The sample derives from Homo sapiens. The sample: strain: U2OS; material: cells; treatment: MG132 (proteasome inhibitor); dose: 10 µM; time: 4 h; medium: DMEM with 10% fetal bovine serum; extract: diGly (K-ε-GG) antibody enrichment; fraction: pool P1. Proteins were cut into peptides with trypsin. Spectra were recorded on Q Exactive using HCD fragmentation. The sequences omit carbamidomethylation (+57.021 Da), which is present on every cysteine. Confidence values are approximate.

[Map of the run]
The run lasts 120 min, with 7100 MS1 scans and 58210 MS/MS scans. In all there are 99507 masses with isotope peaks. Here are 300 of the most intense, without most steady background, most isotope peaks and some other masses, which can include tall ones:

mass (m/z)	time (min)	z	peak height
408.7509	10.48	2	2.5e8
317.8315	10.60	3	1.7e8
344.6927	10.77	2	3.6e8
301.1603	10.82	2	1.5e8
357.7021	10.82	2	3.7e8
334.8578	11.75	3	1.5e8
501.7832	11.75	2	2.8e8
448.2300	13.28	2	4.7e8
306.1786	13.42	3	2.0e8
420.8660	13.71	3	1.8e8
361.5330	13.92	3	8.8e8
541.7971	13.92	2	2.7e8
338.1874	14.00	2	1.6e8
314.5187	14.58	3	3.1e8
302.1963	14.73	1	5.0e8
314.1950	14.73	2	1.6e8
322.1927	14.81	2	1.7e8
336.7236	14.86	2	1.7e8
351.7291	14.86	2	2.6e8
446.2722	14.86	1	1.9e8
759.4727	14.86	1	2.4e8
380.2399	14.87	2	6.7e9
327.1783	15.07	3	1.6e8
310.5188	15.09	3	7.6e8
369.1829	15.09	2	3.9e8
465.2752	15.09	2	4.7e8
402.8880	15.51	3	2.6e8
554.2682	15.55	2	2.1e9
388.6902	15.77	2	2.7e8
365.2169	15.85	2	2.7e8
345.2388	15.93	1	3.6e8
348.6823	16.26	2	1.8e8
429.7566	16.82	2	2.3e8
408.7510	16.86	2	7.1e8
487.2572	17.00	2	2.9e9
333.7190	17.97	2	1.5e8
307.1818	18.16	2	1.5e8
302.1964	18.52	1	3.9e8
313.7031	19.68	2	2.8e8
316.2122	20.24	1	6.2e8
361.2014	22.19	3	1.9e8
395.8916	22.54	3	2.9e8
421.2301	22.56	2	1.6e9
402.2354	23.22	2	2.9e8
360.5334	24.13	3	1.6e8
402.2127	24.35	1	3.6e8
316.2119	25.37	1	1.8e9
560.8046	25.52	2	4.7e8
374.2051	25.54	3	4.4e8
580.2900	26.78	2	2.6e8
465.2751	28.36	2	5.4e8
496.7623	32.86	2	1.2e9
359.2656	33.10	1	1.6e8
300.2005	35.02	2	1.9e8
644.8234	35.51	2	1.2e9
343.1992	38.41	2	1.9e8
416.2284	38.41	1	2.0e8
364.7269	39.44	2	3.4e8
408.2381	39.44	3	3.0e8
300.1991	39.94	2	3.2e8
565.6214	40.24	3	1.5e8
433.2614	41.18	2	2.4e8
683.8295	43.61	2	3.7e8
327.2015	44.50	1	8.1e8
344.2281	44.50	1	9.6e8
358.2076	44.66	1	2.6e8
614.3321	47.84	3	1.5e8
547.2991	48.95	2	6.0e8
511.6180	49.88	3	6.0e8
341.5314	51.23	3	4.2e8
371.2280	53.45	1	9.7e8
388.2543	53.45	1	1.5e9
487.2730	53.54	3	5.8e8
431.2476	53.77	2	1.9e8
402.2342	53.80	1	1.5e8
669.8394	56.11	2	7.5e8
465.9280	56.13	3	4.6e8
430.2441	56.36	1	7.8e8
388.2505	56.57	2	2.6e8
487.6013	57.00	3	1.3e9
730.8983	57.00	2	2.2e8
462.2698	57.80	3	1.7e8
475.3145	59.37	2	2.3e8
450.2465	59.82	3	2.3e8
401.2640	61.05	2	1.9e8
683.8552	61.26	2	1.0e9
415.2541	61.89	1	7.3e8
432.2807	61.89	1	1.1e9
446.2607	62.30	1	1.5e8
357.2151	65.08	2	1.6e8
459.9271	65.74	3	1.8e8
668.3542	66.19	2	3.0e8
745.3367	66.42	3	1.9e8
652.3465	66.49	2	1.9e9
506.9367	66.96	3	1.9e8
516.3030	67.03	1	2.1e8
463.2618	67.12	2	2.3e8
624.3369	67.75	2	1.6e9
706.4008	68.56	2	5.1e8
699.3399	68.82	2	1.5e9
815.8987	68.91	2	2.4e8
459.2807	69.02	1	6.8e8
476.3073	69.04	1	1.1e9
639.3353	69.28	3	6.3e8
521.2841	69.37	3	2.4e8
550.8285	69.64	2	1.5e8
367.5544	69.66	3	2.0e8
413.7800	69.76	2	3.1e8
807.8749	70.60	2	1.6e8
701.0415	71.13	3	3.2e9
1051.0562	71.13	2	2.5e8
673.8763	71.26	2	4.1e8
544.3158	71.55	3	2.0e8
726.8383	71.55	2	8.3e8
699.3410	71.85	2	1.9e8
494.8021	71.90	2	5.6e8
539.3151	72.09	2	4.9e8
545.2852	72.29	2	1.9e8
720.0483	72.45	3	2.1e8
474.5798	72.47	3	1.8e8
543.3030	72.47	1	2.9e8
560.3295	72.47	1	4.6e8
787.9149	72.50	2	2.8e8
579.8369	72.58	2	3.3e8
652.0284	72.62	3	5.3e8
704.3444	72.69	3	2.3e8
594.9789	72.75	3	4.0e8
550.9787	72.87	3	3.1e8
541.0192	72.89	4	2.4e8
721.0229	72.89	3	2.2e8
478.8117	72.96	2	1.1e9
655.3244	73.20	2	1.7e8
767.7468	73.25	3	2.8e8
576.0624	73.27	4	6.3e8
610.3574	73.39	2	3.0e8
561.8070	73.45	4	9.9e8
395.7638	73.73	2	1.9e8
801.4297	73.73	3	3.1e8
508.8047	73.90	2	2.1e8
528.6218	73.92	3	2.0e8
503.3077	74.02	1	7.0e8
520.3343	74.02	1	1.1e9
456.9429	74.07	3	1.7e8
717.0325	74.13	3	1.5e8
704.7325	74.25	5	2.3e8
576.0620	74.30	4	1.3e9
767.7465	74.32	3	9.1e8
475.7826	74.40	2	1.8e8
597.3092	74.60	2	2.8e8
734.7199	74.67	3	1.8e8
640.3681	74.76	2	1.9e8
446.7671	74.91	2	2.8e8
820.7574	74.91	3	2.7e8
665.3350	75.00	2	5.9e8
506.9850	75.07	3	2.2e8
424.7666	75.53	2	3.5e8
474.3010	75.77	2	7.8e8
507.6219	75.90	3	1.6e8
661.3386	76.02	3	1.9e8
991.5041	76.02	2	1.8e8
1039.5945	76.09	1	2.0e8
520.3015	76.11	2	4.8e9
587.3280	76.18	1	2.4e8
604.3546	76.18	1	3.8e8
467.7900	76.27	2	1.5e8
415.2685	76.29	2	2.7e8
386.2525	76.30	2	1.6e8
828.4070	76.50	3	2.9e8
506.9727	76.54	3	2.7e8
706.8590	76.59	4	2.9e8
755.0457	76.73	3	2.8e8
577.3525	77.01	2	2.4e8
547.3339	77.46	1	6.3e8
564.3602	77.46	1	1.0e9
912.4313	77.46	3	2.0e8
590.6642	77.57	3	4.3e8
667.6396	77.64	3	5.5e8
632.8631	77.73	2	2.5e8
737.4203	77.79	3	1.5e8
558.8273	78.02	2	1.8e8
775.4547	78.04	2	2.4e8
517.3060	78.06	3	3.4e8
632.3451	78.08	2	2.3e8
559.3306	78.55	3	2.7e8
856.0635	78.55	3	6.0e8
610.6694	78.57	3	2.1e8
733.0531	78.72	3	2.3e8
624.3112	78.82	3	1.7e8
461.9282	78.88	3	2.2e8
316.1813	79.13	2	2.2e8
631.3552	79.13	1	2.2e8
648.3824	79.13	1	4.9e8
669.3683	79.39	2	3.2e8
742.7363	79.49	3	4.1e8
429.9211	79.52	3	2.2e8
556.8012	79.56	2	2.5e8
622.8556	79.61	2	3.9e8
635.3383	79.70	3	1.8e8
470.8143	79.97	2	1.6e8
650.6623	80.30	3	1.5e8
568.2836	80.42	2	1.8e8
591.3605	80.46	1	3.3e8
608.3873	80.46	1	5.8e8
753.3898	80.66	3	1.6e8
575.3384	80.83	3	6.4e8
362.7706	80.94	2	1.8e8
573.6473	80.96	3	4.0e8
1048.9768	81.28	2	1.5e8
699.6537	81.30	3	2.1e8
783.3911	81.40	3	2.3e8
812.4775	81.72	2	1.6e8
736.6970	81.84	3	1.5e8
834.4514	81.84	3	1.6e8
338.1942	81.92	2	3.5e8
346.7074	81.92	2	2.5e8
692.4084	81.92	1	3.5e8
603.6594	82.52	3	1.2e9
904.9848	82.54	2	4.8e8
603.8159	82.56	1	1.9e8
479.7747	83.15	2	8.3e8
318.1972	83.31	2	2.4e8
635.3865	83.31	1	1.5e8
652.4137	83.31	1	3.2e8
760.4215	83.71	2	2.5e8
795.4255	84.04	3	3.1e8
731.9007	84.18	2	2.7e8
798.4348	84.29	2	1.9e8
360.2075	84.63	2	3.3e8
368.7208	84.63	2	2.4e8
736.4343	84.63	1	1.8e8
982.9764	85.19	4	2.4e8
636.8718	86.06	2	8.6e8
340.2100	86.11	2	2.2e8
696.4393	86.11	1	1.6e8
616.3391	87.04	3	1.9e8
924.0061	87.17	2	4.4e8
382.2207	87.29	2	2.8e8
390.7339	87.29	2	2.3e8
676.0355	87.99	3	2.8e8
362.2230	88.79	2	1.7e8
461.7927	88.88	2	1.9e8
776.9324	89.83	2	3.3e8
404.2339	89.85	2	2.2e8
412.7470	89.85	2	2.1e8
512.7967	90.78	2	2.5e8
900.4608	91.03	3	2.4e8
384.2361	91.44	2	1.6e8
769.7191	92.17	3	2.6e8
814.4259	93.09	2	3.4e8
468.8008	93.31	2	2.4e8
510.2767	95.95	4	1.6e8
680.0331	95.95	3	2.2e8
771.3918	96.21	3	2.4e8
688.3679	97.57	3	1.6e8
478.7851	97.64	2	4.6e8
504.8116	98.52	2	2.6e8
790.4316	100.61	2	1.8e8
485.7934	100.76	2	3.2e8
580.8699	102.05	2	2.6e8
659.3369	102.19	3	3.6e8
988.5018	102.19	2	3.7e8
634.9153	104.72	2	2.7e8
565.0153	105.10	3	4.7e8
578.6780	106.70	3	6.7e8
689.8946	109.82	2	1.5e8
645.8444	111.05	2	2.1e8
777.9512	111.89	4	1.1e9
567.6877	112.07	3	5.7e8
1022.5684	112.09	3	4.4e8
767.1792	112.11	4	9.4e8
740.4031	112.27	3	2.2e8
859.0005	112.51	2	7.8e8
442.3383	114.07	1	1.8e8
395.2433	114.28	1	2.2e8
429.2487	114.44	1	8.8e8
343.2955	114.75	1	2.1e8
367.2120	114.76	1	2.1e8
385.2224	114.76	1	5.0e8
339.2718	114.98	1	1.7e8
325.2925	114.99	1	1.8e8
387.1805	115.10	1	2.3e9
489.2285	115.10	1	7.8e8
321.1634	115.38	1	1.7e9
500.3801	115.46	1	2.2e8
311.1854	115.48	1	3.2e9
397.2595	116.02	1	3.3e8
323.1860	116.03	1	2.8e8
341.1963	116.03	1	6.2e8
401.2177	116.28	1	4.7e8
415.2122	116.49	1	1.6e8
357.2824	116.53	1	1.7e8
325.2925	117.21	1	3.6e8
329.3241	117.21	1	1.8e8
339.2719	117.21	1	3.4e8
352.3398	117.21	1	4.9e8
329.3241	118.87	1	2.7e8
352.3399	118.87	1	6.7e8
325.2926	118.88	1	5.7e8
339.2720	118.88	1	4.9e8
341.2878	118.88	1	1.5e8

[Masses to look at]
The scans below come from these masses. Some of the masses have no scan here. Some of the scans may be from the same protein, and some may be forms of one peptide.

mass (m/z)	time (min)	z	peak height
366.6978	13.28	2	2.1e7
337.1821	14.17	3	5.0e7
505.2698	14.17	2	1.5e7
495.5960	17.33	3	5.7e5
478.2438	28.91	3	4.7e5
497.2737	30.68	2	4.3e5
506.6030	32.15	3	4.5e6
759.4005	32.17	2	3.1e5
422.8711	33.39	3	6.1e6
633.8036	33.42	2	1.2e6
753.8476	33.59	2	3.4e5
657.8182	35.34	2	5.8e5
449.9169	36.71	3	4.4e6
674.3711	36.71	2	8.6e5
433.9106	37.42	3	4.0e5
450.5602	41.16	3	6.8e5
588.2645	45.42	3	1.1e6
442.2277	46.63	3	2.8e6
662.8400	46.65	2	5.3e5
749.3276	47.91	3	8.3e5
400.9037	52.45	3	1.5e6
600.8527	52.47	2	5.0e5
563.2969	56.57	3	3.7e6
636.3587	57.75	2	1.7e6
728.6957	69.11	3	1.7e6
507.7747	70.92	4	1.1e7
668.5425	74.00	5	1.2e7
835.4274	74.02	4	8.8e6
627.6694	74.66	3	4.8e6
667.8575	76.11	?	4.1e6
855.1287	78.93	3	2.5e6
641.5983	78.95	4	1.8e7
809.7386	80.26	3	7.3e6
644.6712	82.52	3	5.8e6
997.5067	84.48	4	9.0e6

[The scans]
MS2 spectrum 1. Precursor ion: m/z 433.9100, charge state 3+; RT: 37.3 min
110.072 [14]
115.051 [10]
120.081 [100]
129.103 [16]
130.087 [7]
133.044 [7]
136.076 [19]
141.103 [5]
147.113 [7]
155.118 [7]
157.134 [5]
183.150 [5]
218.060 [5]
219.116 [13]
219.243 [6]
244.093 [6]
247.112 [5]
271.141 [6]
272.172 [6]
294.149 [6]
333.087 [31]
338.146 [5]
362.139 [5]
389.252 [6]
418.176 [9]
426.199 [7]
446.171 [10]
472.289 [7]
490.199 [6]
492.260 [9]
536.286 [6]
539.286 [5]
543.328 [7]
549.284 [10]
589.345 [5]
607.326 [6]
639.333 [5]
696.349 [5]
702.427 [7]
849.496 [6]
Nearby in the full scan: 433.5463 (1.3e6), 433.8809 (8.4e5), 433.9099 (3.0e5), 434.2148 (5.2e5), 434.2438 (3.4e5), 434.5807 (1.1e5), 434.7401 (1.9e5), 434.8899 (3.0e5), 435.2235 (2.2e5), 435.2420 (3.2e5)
Ranked matches:
- LAEHFLAK(+114.04)TR (prob. 90%)
From: SLIT-ROBO Rho GTPase-activating protein 2C (SRGAP2C, P0DJJ0)
Matched peaks:
imm H	110.072
imm F	120.081
a2	157.134
int AEH	338.146
y4	589.345
y5	702.427
y6	849.496

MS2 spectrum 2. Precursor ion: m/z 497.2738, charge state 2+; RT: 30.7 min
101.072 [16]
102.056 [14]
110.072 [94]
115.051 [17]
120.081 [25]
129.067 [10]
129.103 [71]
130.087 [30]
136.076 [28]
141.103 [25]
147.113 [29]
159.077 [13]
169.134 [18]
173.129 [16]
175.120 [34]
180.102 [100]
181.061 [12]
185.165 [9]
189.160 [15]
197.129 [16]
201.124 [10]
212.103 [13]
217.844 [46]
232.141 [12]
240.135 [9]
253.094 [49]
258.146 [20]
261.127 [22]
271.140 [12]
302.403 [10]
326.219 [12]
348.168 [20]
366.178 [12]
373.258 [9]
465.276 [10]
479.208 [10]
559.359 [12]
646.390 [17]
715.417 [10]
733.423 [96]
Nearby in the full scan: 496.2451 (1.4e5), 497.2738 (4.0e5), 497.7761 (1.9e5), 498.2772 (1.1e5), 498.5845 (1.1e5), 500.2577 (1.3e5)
Ranked matches:
- LM(+15.99)SSSVVVR (prob. 99%)
From: Bridge-like lipid transfer protein family member 3B (BLTP3B, A0JNW5)
Matched peaks:
y1	175.120
b2-CH4SO	197.129
b2	261.127
y3	373.258
precursor-CH4SO++	465.276
y5	559.359
y6	646.390
y7-H2O	715.417
y7	733.423

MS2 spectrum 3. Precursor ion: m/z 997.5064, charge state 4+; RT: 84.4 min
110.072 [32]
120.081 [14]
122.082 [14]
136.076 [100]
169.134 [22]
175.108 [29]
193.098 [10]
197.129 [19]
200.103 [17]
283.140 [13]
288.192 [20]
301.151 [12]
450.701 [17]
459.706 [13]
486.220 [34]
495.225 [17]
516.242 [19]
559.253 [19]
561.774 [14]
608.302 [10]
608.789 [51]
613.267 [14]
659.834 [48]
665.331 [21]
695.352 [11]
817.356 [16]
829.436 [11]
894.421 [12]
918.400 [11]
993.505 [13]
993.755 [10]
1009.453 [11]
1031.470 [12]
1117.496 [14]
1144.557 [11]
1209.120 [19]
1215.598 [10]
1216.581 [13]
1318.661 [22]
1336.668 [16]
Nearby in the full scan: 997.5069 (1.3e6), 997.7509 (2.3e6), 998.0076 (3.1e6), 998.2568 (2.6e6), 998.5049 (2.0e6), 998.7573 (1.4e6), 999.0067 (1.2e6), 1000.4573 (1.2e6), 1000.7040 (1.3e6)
Ranked matches: not identified

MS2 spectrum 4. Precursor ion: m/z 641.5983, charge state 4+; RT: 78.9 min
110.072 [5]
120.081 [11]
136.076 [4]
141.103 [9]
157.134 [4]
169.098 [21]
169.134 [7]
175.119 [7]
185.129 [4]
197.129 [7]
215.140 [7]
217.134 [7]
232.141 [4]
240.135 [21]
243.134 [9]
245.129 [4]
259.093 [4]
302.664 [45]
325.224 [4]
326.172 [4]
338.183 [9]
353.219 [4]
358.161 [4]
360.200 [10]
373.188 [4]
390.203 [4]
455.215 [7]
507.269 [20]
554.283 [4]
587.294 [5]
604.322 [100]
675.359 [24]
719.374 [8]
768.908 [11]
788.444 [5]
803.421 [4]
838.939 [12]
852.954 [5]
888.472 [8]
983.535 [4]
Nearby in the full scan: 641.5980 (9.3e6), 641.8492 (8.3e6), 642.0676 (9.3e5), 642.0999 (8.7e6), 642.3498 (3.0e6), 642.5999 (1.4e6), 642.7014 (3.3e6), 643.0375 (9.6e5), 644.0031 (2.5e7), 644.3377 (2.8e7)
Ranked matches:
- LEFLHK(+114.04)TPVEEVPAAIAPFQGR (prob. 99%)
From: Splicing factor 3B subunit 3 (SF3B3, Q15393)
Matched peaks:
imm H	110.072
imm F	120.081
int PA-CO	141.103
int AI-CO	157.134
int PA	169.098
int PV-CO	169.134
y1	175.119
int AI	185.129
int PV	197.129
a2	215.140
int PF-CO	217.134
y2	232.141
int PAA	240.135
b2	243.134
int PF	245.129
int EE	259.093
y5++	302.664
int PVE	326.172
y6++	338.183
int PAAI	353.219
int VEE	358.161
y3	360.200
int PFQ	373.188
b3	390.203
int PVEE	455.215
y4	507.269
int PVEEV	554.283
y5-NH3	587.294
y5	604.322
y6	675.359
b11++	719.374
b12++	768.908
y7	788.444
b14++	852.954
b15++	888.472
b7	983.535

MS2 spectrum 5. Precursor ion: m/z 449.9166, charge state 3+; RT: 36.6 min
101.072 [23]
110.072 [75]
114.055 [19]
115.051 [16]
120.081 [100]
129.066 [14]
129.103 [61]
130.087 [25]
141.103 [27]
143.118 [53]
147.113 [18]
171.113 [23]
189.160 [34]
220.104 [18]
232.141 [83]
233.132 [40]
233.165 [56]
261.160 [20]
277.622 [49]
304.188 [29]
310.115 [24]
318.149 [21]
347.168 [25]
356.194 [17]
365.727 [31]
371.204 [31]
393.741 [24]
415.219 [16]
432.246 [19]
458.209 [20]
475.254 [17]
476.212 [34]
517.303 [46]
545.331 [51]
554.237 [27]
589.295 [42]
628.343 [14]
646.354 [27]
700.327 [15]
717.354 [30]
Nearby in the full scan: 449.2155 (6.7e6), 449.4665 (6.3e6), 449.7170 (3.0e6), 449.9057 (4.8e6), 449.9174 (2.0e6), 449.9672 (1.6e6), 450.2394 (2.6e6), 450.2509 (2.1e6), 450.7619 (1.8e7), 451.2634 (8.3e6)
Ranked matches:
- AVM(+15.99)ISAIEK(+114.04)QK (prob. 98%)
From: Splicing factor 3B subunit 3 (SF3B3, Q15393)
Matched peaks:
imm Q	101.072
y1-H2O	129.103
y1-NH3	130.087
a2	143.118
y1	147.113
b2	171.113
b3	318.149
y4-H2O	628.343
y4	646.354

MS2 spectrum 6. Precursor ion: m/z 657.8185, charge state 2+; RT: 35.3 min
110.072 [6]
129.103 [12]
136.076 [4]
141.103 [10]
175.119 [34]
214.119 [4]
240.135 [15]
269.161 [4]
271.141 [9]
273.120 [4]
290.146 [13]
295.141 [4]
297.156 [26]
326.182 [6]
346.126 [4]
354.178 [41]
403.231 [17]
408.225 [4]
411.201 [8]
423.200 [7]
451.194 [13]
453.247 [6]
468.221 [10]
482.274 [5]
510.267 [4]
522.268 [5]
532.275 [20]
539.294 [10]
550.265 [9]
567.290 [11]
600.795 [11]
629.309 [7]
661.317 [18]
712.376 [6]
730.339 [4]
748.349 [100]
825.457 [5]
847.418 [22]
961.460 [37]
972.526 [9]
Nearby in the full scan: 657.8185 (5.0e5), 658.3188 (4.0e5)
Ranked matches:
- (-17.03)-QK(+114.04)NVSEELDR (prob. 99%)
From: Splicing factor 3B subunit 3 (SF3B3, Q15393)
Matched peaks:
y1	175.119
int NV	214.119
y2-NH3	273.120
y2	290.146
a2	326.182
int SEE	346.126
b2	354.178
y3	403.231
b3-NH3	451.194
b3	468.221
y4	532.275
a4	539.294
b4-NH3	550.265
b4	567.290
y5	661.317
y6-H2O	730.339
y6	748.349
y7	847.418
y8	961.460

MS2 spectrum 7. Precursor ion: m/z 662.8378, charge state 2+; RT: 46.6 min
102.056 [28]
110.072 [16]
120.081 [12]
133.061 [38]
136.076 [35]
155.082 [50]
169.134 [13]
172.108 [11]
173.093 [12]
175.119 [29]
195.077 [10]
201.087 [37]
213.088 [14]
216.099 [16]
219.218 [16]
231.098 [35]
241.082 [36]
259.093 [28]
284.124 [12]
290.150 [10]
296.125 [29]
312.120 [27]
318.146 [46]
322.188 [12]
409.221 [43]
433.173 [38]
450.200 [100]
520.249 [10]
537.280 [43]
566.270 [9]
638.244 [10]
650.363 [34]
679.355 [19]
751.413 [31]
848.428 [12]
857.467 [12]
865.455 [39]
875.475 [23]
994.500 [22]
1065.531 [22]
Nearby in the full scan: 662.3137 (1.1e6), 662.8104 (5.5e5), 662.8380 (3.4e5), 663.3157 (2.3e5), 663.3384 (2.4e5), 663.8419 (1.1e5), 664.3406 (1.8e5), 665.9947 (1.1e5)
Ranked matches:
- EGHK(+114.04)LPVPGYN (prob. 99%)
From: Cytochrome c oxidase assembly protein COX11, mitochondrial (COX11, Q9Y6N1)
Matched peaks:
a1	102.056
imm H	110.072
y1	133.061
imm Y	136.076
y2	296.125
int PGY	318.146
y4-NH3	433.173
y4	450.200
b4	566.270
b5	679.355
b7-H2O	857.467
b7	875.475

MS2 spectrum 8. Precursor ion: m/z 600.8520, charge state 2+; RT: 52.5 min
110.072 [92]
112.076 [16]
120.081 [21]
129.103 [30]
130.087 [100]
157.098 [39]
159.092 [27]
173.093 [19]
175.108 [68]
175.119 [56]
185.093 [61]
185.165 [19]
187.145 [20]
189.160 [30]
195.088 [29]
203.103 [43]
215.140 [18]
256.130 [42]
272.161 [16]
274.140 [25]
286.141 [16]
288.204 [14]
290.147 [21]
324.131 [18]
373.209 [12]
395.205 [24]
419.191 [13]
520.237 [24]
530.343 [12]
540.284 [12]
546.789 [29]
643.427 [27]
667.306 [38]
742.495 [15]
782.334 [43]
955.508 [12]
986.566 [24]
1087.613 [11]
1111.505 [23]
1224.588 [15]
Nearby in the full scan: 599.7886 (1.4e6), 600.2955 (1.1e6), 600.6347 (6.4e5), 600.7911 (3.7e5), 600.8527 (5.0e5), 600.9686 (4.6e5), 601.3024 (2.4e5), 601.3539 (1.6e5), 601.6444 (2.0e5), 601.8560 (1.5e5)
Ranked matches:
- ITDEVLK(+114.04)LR (prob. 99%)
From: B-cell lymphoma/leukemia 10 (BCL10, O95999)
Matched peaks:
y1	175.119
a2	187.145
b2	215.140
y2	288.204
y3	530.343
y4	643.427
y5	742.495
y7	986.566
y8	1087.613

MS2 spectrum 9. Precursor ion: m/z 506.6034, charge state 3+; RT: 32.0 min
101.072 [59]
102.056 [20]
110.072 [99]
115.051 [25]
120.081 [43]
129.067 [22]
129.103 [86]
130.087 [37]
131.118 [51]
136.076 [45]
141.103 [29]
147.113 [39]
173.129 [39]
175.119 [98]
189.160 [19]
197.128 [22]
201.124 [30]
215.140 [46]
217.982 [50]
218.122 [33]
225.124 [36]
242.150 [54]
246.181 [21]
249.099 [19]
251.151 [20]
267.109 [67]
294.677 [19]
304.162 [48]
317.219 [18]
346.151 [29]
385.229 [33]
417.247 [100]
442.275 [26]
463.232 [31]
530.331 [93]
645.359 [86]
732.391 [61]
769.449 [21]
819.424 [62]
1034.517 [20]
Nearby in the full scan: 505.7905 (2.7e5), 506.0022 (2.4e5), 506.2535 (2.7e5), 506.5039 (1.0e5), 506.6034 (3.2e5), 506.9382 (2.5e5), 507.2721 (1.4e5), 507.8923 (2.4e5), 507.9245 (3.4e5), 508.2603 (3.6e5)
Ranked matches:
- LQK(+114.04)SQSSDLLER (prob. 99%)
From: Mitotic interactor and substrate of PLK1 (MISP, Q8IVT2)
Matched peaks:
imm Q	101.072
imm E	102.056
y1	175.119
b2-NH3	225.124
b2	242.150
y2	304.162
y3	417.247
y4	530.331
y5	645.359
y6	732.391
y7	819.424
y9	1034.517

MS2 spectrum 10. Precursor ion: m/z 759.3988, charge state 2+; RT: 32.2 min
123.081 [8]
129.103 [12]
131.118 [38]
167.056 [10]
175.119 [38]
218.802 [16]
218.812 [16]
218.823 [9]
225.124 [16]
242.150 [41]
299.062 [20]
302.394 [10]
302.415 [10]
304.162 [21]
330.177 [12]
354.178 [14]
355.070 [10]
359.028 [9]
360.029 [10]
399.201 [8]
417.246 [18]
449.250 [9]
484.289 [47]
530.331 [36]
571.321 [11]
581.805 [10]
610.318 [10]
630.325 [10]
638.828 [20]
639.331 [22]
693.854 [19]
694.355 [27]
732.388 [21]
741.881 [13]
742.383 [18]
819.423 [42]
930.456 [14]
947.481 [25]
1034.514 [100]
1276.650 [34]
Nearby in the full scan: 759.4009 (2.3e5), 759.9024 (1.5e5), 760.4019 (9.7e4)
Same neutral mass as scan 9, in a different charge state and at about the same time. Recurring here: scan 9's b2, y1, y2, y3, y4, y6, y7 and y9.
Ranked matches:
- LQK(+114.04)SQSSDLLER (prob. 99%)
From: Mitotic interactor and substrate of PLK1 (MISP, Q8IVT2)
Matched peaks:
y1	175.119
b2-NH3	225.124
b2	242.150
y2	304.162
int K(+114.04)S	330.177
y3	417.246
b3	484.289
y4	530.331
b4	571.321
y10++	638.828
y10++ isotope	639.331
y11-H2O++	693.854
y11-H2O++ isotope	694.355
y6	732.388
y7	819.423
y8-NH3	930.456
y8	947.481
y9	1034.514
y10	1276.650

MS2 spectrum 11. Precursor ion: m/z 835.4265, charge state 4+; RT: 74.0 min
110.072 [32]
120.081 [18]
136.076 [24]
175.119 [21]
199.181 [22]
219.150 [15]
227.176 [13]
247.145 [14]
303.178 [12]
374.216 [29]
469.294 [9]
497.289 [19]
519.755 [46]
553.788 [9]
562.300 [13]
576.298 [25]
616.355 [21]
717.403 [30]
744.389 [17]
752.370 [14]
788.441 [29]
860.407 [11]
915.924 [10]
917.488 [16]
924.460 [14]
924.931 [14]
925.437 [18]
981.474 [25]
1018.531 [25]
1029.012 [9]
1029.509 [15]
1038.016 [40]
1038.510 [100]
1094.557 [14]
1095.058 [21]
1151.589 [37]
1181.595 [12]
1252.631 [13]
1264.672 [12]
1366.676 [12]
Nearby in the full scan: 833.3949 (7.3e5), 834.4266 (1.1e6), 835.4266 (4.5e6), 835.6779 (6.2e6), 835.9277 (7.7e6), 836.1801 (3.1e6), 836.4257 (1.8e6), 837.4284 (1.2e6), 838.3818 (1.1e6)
Ranked matches:
- FVIHPESNNLIIIETDHNAYTEATK(+114.04)AQR (prob. 99%)
From: Splicing factor 3B subunit 3 (SF3B3, Q15393)
Matched peaks:
imm H	110.072
imm F	120.081
imm Y	136.076
y1	175.119
int LI-CO	199.181
a2	219.150
int LI	227.176
b2	247.145
y2	303.178
y3	374.216
a4	469.294
b4	497.289
b9++	519.755
b10++	576.298
y4	616.355
y5	717.403
y12++	752.370
y6	788.441
y14++	860.407
y15-H2O++	915.924
y7	917.488
b8	924.460
y15++	924.931
y15++ isotope	925.437
y16++	981.474
y8	1018.531
y17-H2O++	1029.012
y17-NH3++	1029.509
y17++	1038.016
b9	1038.510
y18++	1094.557
y18++ isotope	1095.058
b10	1151.589
y9	1181.595
y10	1252.631
b11	1264.672
y11	1366.676

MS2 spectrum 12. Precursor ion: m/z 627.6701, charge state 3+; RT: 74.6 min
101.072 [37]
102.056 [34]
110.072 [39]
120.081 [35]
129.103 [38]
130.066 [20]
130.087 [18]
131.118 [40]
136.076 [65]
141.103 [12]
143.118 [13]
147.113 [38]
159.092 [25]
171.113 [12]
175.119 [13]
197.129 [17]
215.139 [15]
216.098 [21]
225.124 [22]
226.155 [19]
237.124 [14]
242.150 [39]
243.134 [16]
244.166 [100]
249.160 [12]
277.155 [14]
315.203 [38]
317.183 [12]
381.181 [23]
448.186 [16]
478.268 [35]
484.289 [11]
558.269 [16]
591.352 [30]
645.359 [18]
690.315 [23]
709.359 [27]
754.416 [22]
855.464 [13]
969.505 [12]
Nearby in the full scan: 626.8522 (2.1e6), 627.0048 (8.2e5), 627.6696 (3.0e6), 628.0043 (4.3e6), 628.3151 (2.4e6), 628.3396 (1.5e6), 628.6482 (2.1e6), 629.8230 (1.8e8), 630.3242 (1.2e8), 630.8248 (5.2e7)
Ranked matches:
- LQK(+114.04)WELNTYLYAPK (prob. 99%)
From: Protein O-GlcNAcase (OGA, O60502)
Matched peaks:
imm Q	101.072
imm E	102.056
y1-H2O	129.103
y1-NH3	130.087
imm Y	136.076
y1	147.113
imm W	159.092
int EL-CO	215.139
int NT	216.098
b2-NH3	225.124
y2-H2O	226.155
b2	242.150
int EL	243.134
y2	244.166
int YL-CO	249.160
int YL	277.155
y3	315.203
y4	478.268
b3	484.289
int K(+114.04)WE	558.269
y5	591.352
y6	754.416
y7	855.464
y8	969.505

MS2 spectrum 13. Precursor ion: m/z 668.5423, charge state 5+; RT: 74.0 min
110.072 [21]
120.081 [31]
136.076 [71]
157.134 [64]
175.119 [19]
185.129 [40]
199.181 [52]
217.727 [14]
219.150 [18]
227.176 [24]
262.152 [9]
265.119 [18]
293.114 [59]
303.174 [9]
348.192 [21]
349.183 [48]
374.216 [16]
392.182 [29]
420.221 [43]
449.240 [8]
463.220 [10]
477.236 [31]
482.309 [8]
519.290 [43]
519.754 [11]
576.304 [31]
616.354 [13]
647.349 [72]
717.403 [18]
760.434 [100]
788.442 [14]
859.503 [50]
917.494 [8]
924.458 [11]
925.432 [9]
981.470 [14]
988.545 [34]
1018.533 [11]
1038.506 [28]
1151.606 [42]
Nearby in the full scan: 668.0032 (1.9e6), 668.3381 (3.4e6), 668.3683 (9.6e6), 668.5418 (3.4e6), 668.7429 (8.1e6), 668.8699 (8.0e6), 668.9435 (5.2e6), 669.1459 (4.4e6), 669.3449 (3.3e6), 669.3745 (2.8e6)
Same neutral mass as scan 11, in a different charge state and at about the same time. The peaks in common include scan 11's y2, y3, y4, y5, y6, y7, y8 and y16++.
Ranked matches:
- FVIHPESNNLIIIETDHNAYTEATK(+114.04)AQR (prob. 90%)
From: Splicing factor 3B subunit 3 (SF3B3, Q15393)
Matched peaks:
imm H	110.072
imm F	120.081
imm Y	136.076
y1	175.119
a2	219.150
y2	303.174
y3	374.216
b9++	519.754
b10++	576.304
y4	616.354
y5	717.403
y6	788.442
y7	917.494
b8	924.458
y16++	981.470
y8	1018.533
b9	1038.506
b10	1151.606

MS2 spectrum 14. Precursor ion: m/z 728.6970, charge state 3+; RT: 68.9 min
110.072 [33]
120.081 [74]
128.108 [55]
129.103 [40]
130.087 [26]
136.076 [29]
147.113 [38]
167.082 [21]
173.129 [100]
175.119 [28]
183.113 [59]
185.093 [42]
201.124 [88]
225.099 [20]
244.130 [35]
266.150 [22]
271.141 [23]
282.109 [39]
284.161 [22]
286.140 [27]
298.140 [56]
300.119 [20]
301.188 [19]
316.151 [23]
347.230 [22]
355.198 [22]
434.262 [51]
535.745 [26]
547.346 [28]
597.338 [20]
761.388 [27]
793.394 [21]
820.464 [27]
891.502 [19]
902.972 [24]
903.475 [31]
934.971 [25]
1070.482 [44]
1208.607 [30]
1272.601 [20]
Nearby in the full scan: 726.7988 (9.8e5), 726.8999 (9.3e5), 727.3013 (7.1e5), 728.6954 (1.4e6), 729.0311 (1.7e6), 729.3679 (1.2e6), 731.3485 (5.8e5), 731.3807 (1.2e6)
Ranked matches:
- VTDPSVAK(+114.04)SM(+15.99)M(+15.99)ACLLSSLK (prob. 99%)
From: Protein O-GlcNAcase (OGA, O60502)
Matched peaks:
y1-H2O	129.103
y1-NH3	130.087
y1	147.113
int PS-H2O	167.082
a2	173.129
b2-H2O	183.113
int PS	185.093
b2	201.124
int PSV-H2O	266.150
int DPS-H2O	282.109
int PSV	284.161
b3-H2O	298.140
int DPS	300.119
b3	316.151
y3	347.230
int PSVA	355.198
y4	434.262
y5	547.346
int PSVAK(+114.04)	597.338
y13++	793.394
y7	820.464
y8	891.502
y16-CH4SO++	902.972
y16-CH4SO++ isotope	903.475
y16++	934.971
y11-CH4SO	1208.607
y11	1272.601

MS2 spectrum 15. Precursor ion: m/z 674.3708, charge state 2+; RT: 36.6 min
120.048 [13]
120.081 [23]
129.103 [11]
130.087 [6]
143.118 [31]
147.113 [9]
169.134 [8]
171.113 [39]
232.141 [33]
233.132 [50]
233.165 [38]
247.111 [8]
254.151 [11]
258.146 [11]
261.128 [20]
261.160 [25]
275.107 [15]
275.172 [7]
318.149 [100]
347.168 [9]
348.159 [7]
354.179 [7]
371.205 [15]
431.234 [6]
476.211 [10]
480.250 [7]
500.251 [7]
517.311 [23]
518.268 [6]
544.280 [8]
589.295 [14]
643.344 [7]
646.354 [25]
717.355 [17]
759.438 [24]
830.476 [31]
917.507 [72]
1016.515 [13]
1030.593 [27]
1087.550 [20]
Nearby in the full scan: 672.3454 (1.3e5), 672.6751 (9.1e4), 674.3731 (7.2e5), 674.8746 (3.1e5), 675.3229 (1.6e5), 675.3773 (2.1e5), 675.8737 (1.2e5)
Same neutral mass as scan 5, in a different charge state and at about the same time. Recurring here: scan 5's b2, b3, y1 and y4.
Ranked matches:
- AVM(+15.99)ISAIEK(+114.04)QK (prob. 99%)
From: Splicing factor 3B subunit 3 (SF3B3, Q15393)
Matched peaks:
y1-H2O	129.103
y1-NH3	130.087
a2	143.118
y1	147.113
b2	171.113
int M(+15.99)I-CO	233.132
int VM(+15.99)	247.111
b3-CH4SO	254.151
y2-NH3	258.146
int M(+15.99)I	261.128
y2	275.172
b3	318.149
int M(+15.99)IS	348.159
int K(+114.04)Q	371.205
b4	431.234
b5-H2O	500.251
y3	517.311
b5	518.268
y4	646.354
y5	759.438
y6	830.476
y7	917.507
y8	1030.593

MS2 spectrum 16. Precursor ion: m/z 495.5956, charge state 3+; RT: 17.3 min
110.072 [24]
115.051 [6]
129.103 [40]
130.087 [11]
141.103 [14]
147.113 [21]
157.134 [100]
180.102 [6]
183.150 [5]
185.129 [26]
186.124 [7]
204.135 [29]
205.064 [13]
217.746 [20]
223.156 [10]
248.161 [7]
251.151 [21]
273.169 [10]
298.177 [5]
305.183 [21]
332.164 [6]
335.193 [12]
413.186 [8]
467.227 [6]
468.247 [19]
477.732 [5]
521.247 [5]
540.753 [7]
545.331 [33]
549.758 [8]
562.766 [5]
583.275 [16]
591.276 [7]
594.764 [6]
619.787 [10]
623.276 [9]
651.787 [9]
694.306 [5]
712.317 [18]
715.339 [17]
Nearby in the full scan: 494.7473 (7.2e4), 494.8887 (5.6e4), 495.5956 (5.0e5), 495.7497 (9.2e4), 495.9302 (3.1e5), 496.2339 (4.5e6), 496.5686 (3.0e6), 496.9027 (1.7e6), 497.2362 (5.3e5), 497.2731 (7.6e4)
Ranked matches:
- HLSESSGK(+114.04)PLSTK (prob. 99%)
From: Mitotic interactor and substrate of PLK1 (MISP, Q8IVT2)
Matched peaks:
imm H	110.072
y1-H2O	129.103
y1-NH3	130.087
y1	147.113
a2	223.156
y2	248.161
b2	251.151
y5++	273.169
int PLS	298.177
y3	335.193
b4	467.227
y5	545.331
b6-H2O	623.276

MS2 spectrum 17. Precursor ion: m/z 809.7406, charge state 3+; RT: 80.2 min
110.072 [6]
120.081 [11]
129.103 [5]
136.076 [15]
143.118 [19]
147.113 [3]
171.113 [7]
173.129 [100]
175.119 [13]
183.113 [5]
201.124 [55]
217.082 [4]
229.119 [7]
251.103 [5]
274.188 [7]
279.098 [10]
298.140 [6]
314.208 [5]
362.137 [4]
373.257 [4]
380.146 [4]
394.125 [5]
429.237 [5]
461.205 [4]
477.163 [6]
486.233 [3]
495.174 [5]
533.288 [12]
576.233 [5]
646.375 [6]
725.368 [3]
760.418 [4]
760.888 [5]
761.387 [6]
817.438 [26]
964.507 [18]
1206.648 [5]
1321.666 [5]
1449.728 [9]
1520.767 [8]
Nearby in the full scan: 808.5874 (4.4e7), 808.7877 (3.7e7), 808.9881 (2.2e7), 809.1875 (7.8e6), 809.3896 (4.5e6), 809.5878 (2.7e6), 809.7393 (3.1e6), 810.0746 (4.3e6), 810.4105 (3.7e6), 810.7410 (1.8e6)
Ranked matches:
- SLLDYDTVAGADK(+114.04)FGNICVVR (prob. 99%)
From: Splicing factor 3B subunit 3 (SF3B3, Q15393)
Matched peaks:
imm F	120.081
imm Y	136.076
int VA-CO	143.118
int VA	171.113
a2	173.129
y1	175.119
b2-H2O	183.113
b2	201.124
int DT	217.082
int LD	229.119
int DY-CO	251.103
y2	274.188
int DY	279.098
b3	314.208
int YDT-H2O	362.137
y3	373.257
int YDT	380.146
int DYD	394.125
b4	429.237
int GADK(+114.04)	486.233
int DYDT	495.174
y4	533.288
y5	646.375
y12++	725.368
y6	760.418
y13++	760.888
y13++ isotope	761.387
y7	817.438
y8	964.507
y9	1206.648
y10	1321.666
y12	1449.728
y13	1520.767

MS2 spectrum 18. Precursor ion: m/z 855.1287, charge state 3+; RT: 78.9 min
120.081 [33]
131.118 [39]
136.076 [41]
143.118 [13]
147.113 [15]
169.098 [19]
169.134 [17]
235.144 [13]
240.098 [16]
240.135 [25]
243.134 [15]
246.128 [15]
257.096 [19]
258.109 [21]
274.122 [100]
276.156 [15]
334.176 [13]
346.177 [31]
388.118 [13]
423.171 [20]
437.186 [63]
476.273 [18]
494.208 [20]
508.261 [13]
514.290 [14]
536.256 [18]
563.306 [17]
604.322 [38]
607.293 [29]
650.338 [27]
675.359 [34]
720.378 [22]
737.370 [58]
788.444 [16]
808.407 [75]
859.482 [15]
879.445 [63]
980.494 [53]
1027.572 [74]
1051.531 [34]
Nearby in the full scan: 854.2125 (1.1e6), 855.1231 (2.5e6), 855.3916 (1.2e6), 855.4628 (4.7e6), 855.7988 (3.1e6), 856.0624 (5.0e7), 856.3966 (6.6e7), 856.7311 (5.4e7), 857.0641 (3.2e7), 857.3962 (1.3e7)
The same neutral mass as scan 4, at another charge and at about the same time. The peaks in common include that scan's b2, y5, y6 and y7.
Ranked matches:
- LEFLHK(+114.04)TPVEEVPAAIAPFQGR (prob. 90%)
From: Splicing factor 3B subunit 3 (SF3B3, Q15393)
Matched peaks:
imm F	120.081
int PAA	240.135
b2	243.134
y10++	514.290
y5	604.322
y6	675.359
y7	788.444
y8	859.482
y10	1027.572
Probably co-isolated: LCYVALDFEQEM(+15.99)ATAASSSSLEK/3 at m/z 856.06, with y1 147.113, b2 274.122, y2 276.156, b3 437.186, y4 476.273, b4 536.256, y5 563.306, b5 607.293, y6 650.338, b6 720.378, y7 737.370, y8 808.407, y9 879.445, y10 980.494, y11 1051.531

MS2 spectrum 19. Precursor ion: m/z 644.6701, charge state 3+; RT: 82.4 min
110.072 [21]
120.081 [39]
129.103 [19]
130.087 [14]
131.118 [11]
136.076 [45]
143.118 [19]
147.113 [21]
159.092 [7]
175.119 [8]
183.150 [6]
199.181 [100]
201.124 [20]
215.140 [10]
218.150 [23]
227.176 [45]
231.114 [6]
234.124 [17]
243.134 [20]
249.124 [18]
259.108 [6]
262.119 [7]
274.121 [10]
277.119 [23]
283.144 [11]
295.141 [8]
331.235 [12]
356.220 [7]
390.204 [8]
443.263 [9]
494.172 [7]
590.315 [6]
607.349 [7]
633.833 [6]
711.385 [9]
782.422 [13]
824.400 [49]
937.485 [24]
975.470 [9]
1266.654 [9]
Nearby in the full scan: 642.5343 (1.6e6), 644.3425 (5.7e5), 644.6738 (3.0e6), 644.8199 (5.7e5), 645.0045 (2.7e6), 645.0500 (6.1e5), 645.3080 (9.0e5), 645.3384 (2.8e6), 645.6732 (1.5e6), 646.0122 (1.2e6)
Ranked matches:
- ILEFYSK(+114.04)LGCFEIAK (prob. 99%)
From: Protein O-GlcNAcase (OGA, O60502)
Matched peaks:
imm F	120.081
y1-H2O	129.103
y1-NH3	130.087
imm Y	136.076
y1	147.113
a2	199.181
y2-NH3	201.124
int LE-CO	215.140
y2	218.150
b2	227.176
int LE	243.134
int EF-CO	249.124
int EF-H2O	259.108
int EF	277.119
y3	331.235
b3	356.220
int LEF	390.204
int SK(+114.04)L	443.263
int GCFE	494.172
y9++	590.315
y5	607.349
y10++	633.833
y7	824.400
y8	937.485
y10	1266.654

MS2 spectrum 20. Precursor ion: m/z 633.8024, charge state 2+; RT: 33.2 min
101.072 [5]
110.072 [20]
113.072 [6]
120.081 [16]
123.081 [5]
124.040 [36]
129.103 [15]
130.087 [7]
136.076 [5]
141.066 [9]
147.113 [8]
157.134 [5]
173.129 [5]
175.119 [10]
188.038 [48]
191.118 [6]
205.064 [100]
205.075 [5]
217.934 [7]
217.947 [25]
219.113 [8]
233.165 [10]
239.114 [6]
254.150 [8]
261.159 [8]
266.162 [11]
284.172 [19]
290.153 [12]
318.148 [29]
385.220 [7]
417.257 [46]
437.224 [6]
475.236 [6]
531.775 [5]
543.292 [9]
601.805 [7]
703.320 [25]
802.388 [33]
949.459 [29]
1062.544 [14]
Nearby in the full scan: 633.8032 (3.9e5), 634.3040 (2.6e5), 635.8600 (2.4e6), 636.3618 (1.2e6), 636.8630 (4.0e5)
Ranked matches:
- GM(+15.99)IFVCSATHK (prob. 99%)
From: Splicing factor 3B subunit 3 (SF3B3, Q15393)
Matched peaks:
imm H	110.072
imm F	120.081
y1-H2O	129.103
y1-NH3	130.087
b2-CH4SO	141.066
y1	147.113
b2	205.064
int IF-CO	233.165
int TH	239.114
b3-CH4SO	254.150
int IF	261.159
y2-H2O	266.162
y2	284.172
a3	290.153
b3	318.148
y3	385.220
y8++	475.236
y9++	531.775
y5	543.292
precursor-CH4SO++	601.805
y6	703.320
y7	802.388
y8	949.459
y9	1062.544

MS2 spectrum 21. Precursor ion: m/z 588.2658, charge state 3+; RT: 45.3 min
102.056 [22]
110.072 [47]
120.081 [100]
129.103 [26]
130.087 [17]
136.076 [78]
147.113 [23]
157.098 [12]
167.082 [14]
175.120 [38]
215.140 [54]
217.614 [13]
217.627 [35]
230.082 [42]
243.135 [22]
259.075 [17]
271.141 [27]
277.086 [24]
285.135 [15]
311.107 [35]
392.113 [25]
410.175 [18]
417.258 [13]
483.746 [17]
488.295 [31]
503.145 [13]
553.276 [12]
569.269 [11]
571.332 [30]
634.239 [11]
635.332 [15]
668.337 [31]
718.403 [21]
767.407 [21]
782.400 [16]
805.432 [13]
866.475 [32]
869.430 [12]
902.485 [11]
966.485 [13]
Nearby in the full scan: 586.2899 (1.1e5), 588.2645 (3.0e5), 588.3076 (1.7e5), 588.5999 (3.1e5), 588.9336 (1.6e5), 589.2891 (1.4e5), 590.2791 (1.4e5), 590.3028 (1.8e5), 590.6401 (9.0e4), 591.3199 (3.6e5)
Ranked matches:
- LEM(+15.99)EDYPSFM(+15.99)AK(+114.04)R (prob. 99%)
From: Protein AATF (AATF, Q9NY61)
Matched peaks:
imm E	102.056
imm F	120.081
imm Y	136.076
y1	175.120
a2	215.140
b2	243.135
int EM(+15.99)-H2O	259.075
int EM(+15.99)	277.086
int M(+15.99)ED	392.113
y2	417.258
y7++	483.746
y3	488.295
y4-CH4SO	571.332
b5	634.239
y4	635.332
y5-CH4SO	718.403
y5	782.400
y6-CH4SO	805.432
y6	869.430
y7-CH4SO	902.485
y7	966.485
Probably co-isolated: YM(+15.99)VVVYSSGR/2 at m/z 588.79, with b2 311.107, b3 410.175, y5 569.269, y6 668.337, y7 767.407, y8 866.475

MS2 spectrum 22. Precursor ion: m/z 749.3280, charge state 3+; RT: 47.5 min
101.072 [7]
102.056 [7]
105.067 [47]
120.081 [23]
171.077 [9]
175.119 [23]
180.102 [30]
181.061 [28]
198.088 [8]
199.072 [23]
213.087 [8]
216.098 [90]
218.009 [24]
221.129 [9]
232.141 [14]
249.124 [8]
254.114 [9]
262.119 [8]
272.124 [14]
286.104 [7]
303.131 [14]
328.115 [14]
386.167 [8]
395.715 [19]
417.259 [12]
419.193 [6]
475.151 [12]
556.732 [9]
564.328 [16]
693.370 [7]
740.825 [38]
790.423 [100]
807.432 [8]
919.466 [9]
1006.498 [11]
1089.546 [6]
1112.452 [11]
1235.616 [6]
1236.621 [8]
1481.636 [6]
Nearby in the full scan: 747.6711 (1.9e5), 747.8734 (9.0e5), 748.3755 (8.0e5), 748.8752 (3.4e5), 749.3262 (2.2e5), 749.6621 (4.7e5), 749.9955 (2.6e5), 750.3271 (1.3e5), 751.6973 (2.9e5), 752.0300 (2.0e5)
Ranked matches:
- SQSTTFNPDDM(+15.99)SEPEFK(+114.04)R (prob. 99%)
From: Liprin-beta-1 (PPFIBP1, Q86W92)
Matched peaks:
imm Q	101.072
imm E	102.056
imm F	120.081
y1	175.119
b2-H2O	198.088
b2-NH3	199.072
int PD	213.087
b2	216.098
int TF-CO	221.129
int TF	249.124
int FN	262.119
b3-NH3	286.104
b3	303.131
int PDD	328.115
b4-H2O	386.167
y5++	395.715
y2	417.259
int PDDM(+15.99)	475.151
y3	564.328
y4	693.370
y11++	740.825
y5	790.423
y6	919.466
y7	1006.498

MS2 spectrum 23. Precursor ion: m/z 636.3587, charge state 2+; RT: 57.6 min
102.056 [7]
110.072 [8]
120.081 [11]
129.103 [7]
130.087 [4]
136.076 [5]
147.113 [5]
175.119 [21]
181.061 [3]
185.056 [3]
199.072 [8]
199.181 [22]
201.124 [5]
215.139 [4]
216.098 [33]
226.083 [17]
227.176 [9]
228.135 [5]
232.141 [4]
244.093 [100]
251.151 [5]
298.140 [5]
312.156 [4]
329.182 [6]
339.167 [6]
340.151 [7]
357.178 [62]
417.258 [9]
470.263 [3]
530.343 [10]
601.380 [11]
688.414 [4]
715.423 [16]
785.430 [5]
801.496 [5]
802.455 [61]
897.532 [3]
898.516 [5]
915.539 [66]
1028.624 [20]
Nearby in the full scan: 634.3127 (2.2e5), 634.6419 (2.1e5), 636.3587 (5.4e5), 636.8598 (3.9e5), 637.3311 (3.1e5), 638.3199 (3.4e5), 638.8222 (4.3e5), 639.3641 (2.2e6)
Ranked matches:
- NEIISK(+114.04)LQGR (prob. 99%)
From: Phosphorylase b kinase regulatory subunit alpha, liver isoform (PHKA2, P46019)
Matched peaks:
imm E	102.056
y1	175.119
int II-CO	199.181
int IS	201.124
a2	216.098
b2-H2O	226.083
int II	227.176
y2	232.141
b2	244.093
a3	329.182
b3-H2O	339.167
b3-NH3	340.151
b3	357.178
b4	470.263
y5	715.423
y6-NH3	785.430
y6	802.455
y7-H2O	897.532
y7-NH3	898.516
y7	915.539
y8	1028.624

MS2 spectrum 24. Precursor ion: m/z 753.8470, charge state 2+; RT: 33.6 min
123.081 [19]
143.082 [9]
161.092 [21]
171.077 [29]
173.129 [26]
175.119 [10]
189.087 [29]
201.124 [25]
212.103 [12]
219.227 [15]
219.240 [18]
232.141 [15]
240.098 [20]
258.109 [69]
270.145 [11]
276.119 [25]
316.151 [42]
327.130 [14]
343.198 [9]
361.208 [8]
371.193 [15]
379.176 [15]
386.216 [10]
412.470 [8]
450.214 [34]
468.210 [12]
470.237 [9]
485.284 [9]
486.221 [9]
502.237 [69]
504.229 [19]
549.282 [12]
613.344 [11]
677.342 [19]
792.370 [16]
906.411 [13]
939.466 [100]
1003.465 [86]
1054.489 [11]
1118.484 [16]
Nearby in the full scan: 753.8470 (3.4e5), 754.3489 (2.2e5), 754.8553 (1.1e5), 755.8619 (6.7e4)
Ranked matches:
- TSSLDPNDQVAM(+15.99)GR (prob. 99%)
From: Protein AATF (AATF, Q9NY61)
Matched peaks:
a2	161.092
b2-H2O	171.077
int SL-CO	173.129
y1	175.119
b2	189.087
int SL	201.124
int PN	212.103
y2	232.141
b3-H2O	258.109
b3	276.119
int SLD	316.151
int DPN	327.130
b4-H2O	371.193
y3	379.176
y4-CH4SO	386.216
y4	450.214
y9-CH4SO++	470.237
y5-CH4SO	485.284
b5-H2O	486.221
y9++	502.237
b5	504.229
y5	549.282
y6-CH4SO	613.344
y6	677.342
y7	792.370
y8	906.411
y9-CH4SO	939.466
y9	1003.465
y10-CH4SO	1054.489
y10	1118.484

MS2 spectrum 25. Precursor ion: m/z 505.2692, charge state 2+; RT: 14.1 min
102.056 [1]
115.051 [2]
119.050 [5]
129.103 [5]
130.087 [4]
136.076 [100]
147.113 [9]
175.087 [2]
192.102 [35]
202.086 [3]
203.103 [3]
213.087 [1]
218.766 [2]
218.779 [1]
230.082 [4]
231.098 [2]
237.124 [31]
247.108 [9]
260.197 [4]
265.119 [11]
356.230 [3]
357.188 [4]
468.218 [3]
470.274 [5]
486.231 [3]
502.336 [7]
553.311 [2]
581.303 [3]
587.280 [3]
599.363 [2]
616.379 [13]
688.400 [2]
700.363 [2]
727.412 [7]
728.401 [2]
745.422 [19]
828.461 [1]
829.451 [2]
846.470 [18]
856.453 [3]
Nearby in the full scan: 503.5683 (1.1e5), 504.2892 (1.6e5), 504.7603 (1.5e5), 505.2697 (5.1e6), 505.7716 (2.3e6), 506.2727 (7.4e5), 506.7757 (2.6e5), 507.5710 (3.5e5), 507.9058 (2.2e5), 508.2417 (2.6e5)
Ranked matches:
- YTENK(+114.04)LK (prob. 99%)
From: SLIT-ROBO Rho GTPase-activating protein 2C (SRGAP2C, P0DJJ0) (or a close relative)
Matched peaks:
imm E	102.056
y1-H2O	129.103
y1-NH3	130.087
imm Y	136.076
y1	147.113
int TE-CO	203.103
int TE-H2O	213.087
int TE	231.098
a2	237.124
b2-H2O	247.108
y2	260.197
b2	265.119
int K(+114.04)L	356.230
int NK(+114.04)	357.188
int ENK(+114.04)-H2O	468.218
int NK(+114.04)L	470.274
int ENK(+114.04)	486.231
y3	502.336
int TENK(+114.04)	587.280
y4	616.379
y5-H2O	727.412
y5-NH3	728.401
y5	745.422
y6-H2O	828.461
y6-NH3	829.451
y6	846.470

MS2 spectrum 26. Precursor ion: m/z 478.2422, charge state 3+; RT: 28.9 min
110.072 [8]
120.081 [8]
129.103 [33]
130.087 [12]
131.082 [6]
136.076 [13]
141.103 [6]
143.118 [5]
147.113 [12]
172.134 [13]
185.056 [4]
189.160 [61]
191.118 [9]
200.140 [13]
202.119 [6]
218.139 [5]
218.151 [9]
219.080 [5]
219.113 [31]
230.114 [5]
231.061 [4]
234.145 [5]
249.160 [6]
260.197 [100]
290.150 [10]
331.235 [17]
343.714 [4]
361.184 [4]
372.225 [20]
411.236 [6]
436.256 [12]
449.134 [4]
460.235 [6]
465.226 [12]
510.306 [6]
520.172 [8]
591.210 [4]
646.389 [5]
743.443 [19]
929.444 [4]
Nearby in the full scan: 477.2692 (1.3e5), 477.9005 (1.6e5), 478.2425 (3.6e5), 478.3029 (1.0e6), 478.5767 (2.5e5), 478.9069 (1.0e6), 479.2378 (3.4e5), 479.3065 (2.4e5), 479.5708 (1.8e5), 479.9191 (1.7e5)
Ranked matches:
- DDAM(+15.99)AAVPAK(+114.04)VSK (prob. 99%)
From: Protein diaphanous homolog 1 (DIAPH1, O60610)
Matched peaks:
y1-H2O	129.103
y1-NH3	130.087
y1	147.113
b2	231.061
y2	234.145
y6++	372.225
b4	449.134
b5	520.172
b6	591.210
y5	646.389
y6	743.443

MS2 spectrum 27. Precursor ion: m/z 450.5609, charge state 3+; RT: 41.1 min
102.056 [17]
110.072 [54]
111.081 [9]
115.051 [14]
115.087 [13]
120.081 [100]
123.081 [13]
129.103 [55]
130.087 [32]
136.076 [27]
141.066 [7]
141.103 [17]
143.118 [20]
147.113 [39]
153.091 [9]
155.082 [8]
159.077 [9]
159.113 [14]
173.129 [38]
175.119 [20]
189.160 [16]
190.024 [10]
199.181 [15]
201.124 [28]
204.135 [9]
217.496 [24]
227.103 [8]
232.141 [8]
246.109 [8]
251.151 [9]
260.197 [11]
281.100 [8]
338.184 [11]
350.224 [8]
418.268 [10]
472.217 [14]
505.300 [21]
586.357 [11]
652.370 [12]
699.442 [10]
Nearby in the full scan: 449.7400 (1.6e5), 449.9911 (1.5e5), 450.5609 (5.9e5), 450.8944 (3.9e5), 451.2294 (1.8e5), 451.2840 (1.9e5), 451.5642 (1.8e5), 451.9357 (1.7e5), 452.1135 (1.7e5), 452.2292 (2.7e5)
Ranked matches:
- DK(+114.04)GGPEFSSALK (prob. 99%)
From: Protein AATF (AATF, Q9NY61)
Matched peaks:
imm E	102.056
imm F	120.081
y1-H2O	129.103
y1-NH3	130.087
y1	147.113
y4-NH3++	201.124
int SSA	246.109
y2	260.197
y4	418.268
b4	472.217
y5	505.300
y6	652.370

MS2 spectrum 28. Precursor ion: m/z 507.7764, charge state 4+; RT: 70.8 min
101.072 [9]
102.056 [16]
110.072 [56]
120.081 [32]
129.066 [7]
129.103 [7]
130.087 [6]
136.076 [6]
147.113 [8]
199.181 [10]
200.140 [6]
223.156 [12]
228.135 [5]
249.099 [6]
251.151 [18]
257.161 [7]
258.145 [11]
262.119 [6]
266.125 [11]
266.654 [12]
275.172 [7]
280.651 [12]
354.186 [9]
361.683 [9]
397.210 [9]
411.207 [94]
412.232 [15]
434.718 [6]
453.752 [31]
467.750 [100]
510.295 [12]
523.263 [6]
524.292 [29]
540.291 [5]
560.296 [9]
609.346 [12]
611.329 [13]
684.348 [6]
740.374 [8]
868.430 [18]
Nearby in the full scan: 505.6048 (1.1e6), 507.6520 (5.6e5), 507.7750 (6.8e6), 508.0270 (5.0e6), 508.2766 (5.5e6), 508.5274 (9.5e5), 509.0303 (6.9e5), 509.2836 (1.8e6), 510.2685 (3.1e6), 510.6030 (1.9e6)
Ranked matches:
- HLATHFNLLIGAEAQHQK (prob. 99%)
From: Liprin-beta-1 (PPFIBP1, Q86W92)
Matched peaks:
imm Q	101.072
imm E	102.056
imm H	110.072
imm F	120.081
int GA	129.066
y1-H2O	129.103
y1-NH3	130.087
y1	147.113
int NL-CO	200.140
a2	223.156
int NL	228.135
b2	251.151
y2-H2O	257.161
y2-NH3	258.145
int FN	262.119
int QH	266.125
y2	275.172
b5++	280.651
b6++	354.186
y6-H2O++	361.683
b7++	411.207
y3	412.232
y8++	434.718
b8++	467.750
y4-NH3	523.263
b9++	524.292
y4	540.291
b5	560.296
b11++	609.346
y5	611.329
y6	740.374
y8	868.430

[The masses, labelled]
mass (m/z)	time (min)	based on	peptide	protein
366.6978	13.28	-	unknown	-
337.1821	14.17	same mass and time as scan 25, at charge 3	YTENK(+114.04)LK	SRGAP2C (or a close relative)
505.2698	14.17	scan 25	YTENK(+114.04)LK	SRGAP2C (or a close relative)
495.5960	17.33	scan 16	HLSESSGK(+114.04)PLSTK	MISP
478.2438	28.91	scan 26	DDAM(+15.99)AAVPAK(+114.04)VSK	DIAPH1
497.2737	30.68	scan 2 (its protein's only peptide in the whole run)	LM(+15.99)SSSVVVR	BLTP3B (rests on one peptide)
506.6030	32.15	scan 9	LQK(+114.04)SQSSDLLER	MISP
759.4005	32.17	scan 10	LQK(+114.04)SQSSDLLER	MISP
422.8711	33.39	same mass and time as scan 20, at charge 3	GM(+15.99)IFVCSATHK	SF3B3
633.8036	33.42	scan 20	GM(+15.99)IFVCSATHK	SF3B3
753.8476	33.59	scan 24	TSSLDPNDQVAM(+15.99)GR	AATF
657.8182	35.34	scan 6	(-17.03)-QK(+114.04)NVSEELDR	SF3B3
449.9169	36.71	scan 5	AVM(+15.99)ISAIEK(+114.04)QK	SF3B3
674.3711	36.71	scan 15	AVM(+15.99)ISAIEK(+114.04)QK	SF3B3
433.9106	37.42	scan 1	LAEHFLAK(+114.04)TR	SRGAP2C
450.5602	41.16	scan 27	DK(+114.04)GGPEFSSALK	AATF
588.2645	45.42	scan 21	LEM(+15.99)EDYPSFM(+15.99)AK(+114.04)R	AATF
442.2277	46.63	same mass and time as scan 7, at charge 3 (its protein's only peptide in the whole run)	EGHK(+114.04)LPVPGYN	COX11 (rests on one peptide)
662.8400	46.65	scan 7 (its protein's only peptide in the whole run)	EGHK(+114.04)LPVPGYN	COX11 (rests on one peptide)
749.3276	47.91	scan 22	SQSTTFNPDDM(+15.99)SEPEFK(+114.04)R	PPFIBP1
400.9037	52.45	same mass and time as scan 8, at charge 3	ITDEVLK(+114.04)LR	BCL10
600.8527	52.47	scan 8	ITDEVLK(+114.04)LR	BCL10
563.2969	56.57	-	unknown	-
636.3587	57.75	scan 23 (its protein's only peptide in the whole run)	NEIISK(+114.04)LQGR	PHKA2 (rests on one peptide)
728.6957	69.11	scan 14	VTDPSVAK(+114.04)SM(+15.99)M(+15.99)ACLLSSLK	OGA
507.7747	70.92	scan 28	HLATHFNLLIGAEAQHQK	PPFIBP1
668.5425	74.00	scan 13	FVIHPESNNLIIIETDHNAYTEATK(+114.04)AQR	SF3B3
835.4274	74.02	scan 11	FVIHPESNNLIIIETDHNAYTEATK(+114.04)AQR	SF3B3
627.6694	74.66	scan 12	LQK(+114.04)WELNTYLYAPK	OGA
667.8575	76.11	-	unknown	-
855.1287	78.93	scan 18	LEFLHK(+114.04)TPVEEVPAAIAPFQGR	SF3B3
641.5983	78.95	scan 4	LEFLHK(+114.04)TPVEEVPAAIAPFQGR	SF3B3
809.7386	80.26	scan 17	SLLDYDTVAGADK(+114.04)FGNICVVR	SF3B3
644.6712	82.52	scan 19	ILEFYSK(+114.04)LGCFEIAK	OGA
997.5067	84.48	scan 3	unknown	-

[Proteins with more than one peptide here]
- Scans 1 and 25: 2 peptides of SLIT-ROBO Rho GTPase-activating protein 2C (SRGAP2C, P0DJJ0). These scans cover residues 70-79 and 239-245 of its 459 residues. 1 of the peptides could also come from a close relative.
- Scans 4, 5, 6, 11, 13, 15, 17, 18 and 20: 6 peptides of Splicing factor 3B subunit 3 (SF3B3, Q15393). These scans cover residues 129-139, 284-294, 788-815, 937-958, 1037-1057 and 1190-1199 of its 1217 residues.
- Scans 9, 10 and 16: 2 peptides of Mitotic interactor and substrate of PLK1 (MISP, Q8IVT2). These scans cover residues 469-481 and 538-549 of its 679 residues.
- Scans 12, 14 and 19: 3 peptides of Protein O-GlcNAcase (OGA, O60502). These scans cover residues 85-98, 851-869 and 887-901 of its 916 residues.
- Scans 21, 24 and 27: 3 peptides of Protein AATF (AATF, Q9NY61). These scans cover residues 265-276, 343-355 and 476-489 of its 560 residues.
- Scans 22 and 28: 2 peptides of Liprin-beta-1 (PPFIBP1, Q86W92). These scans cover residues 599-616 and 865-882 of its 1011 residues.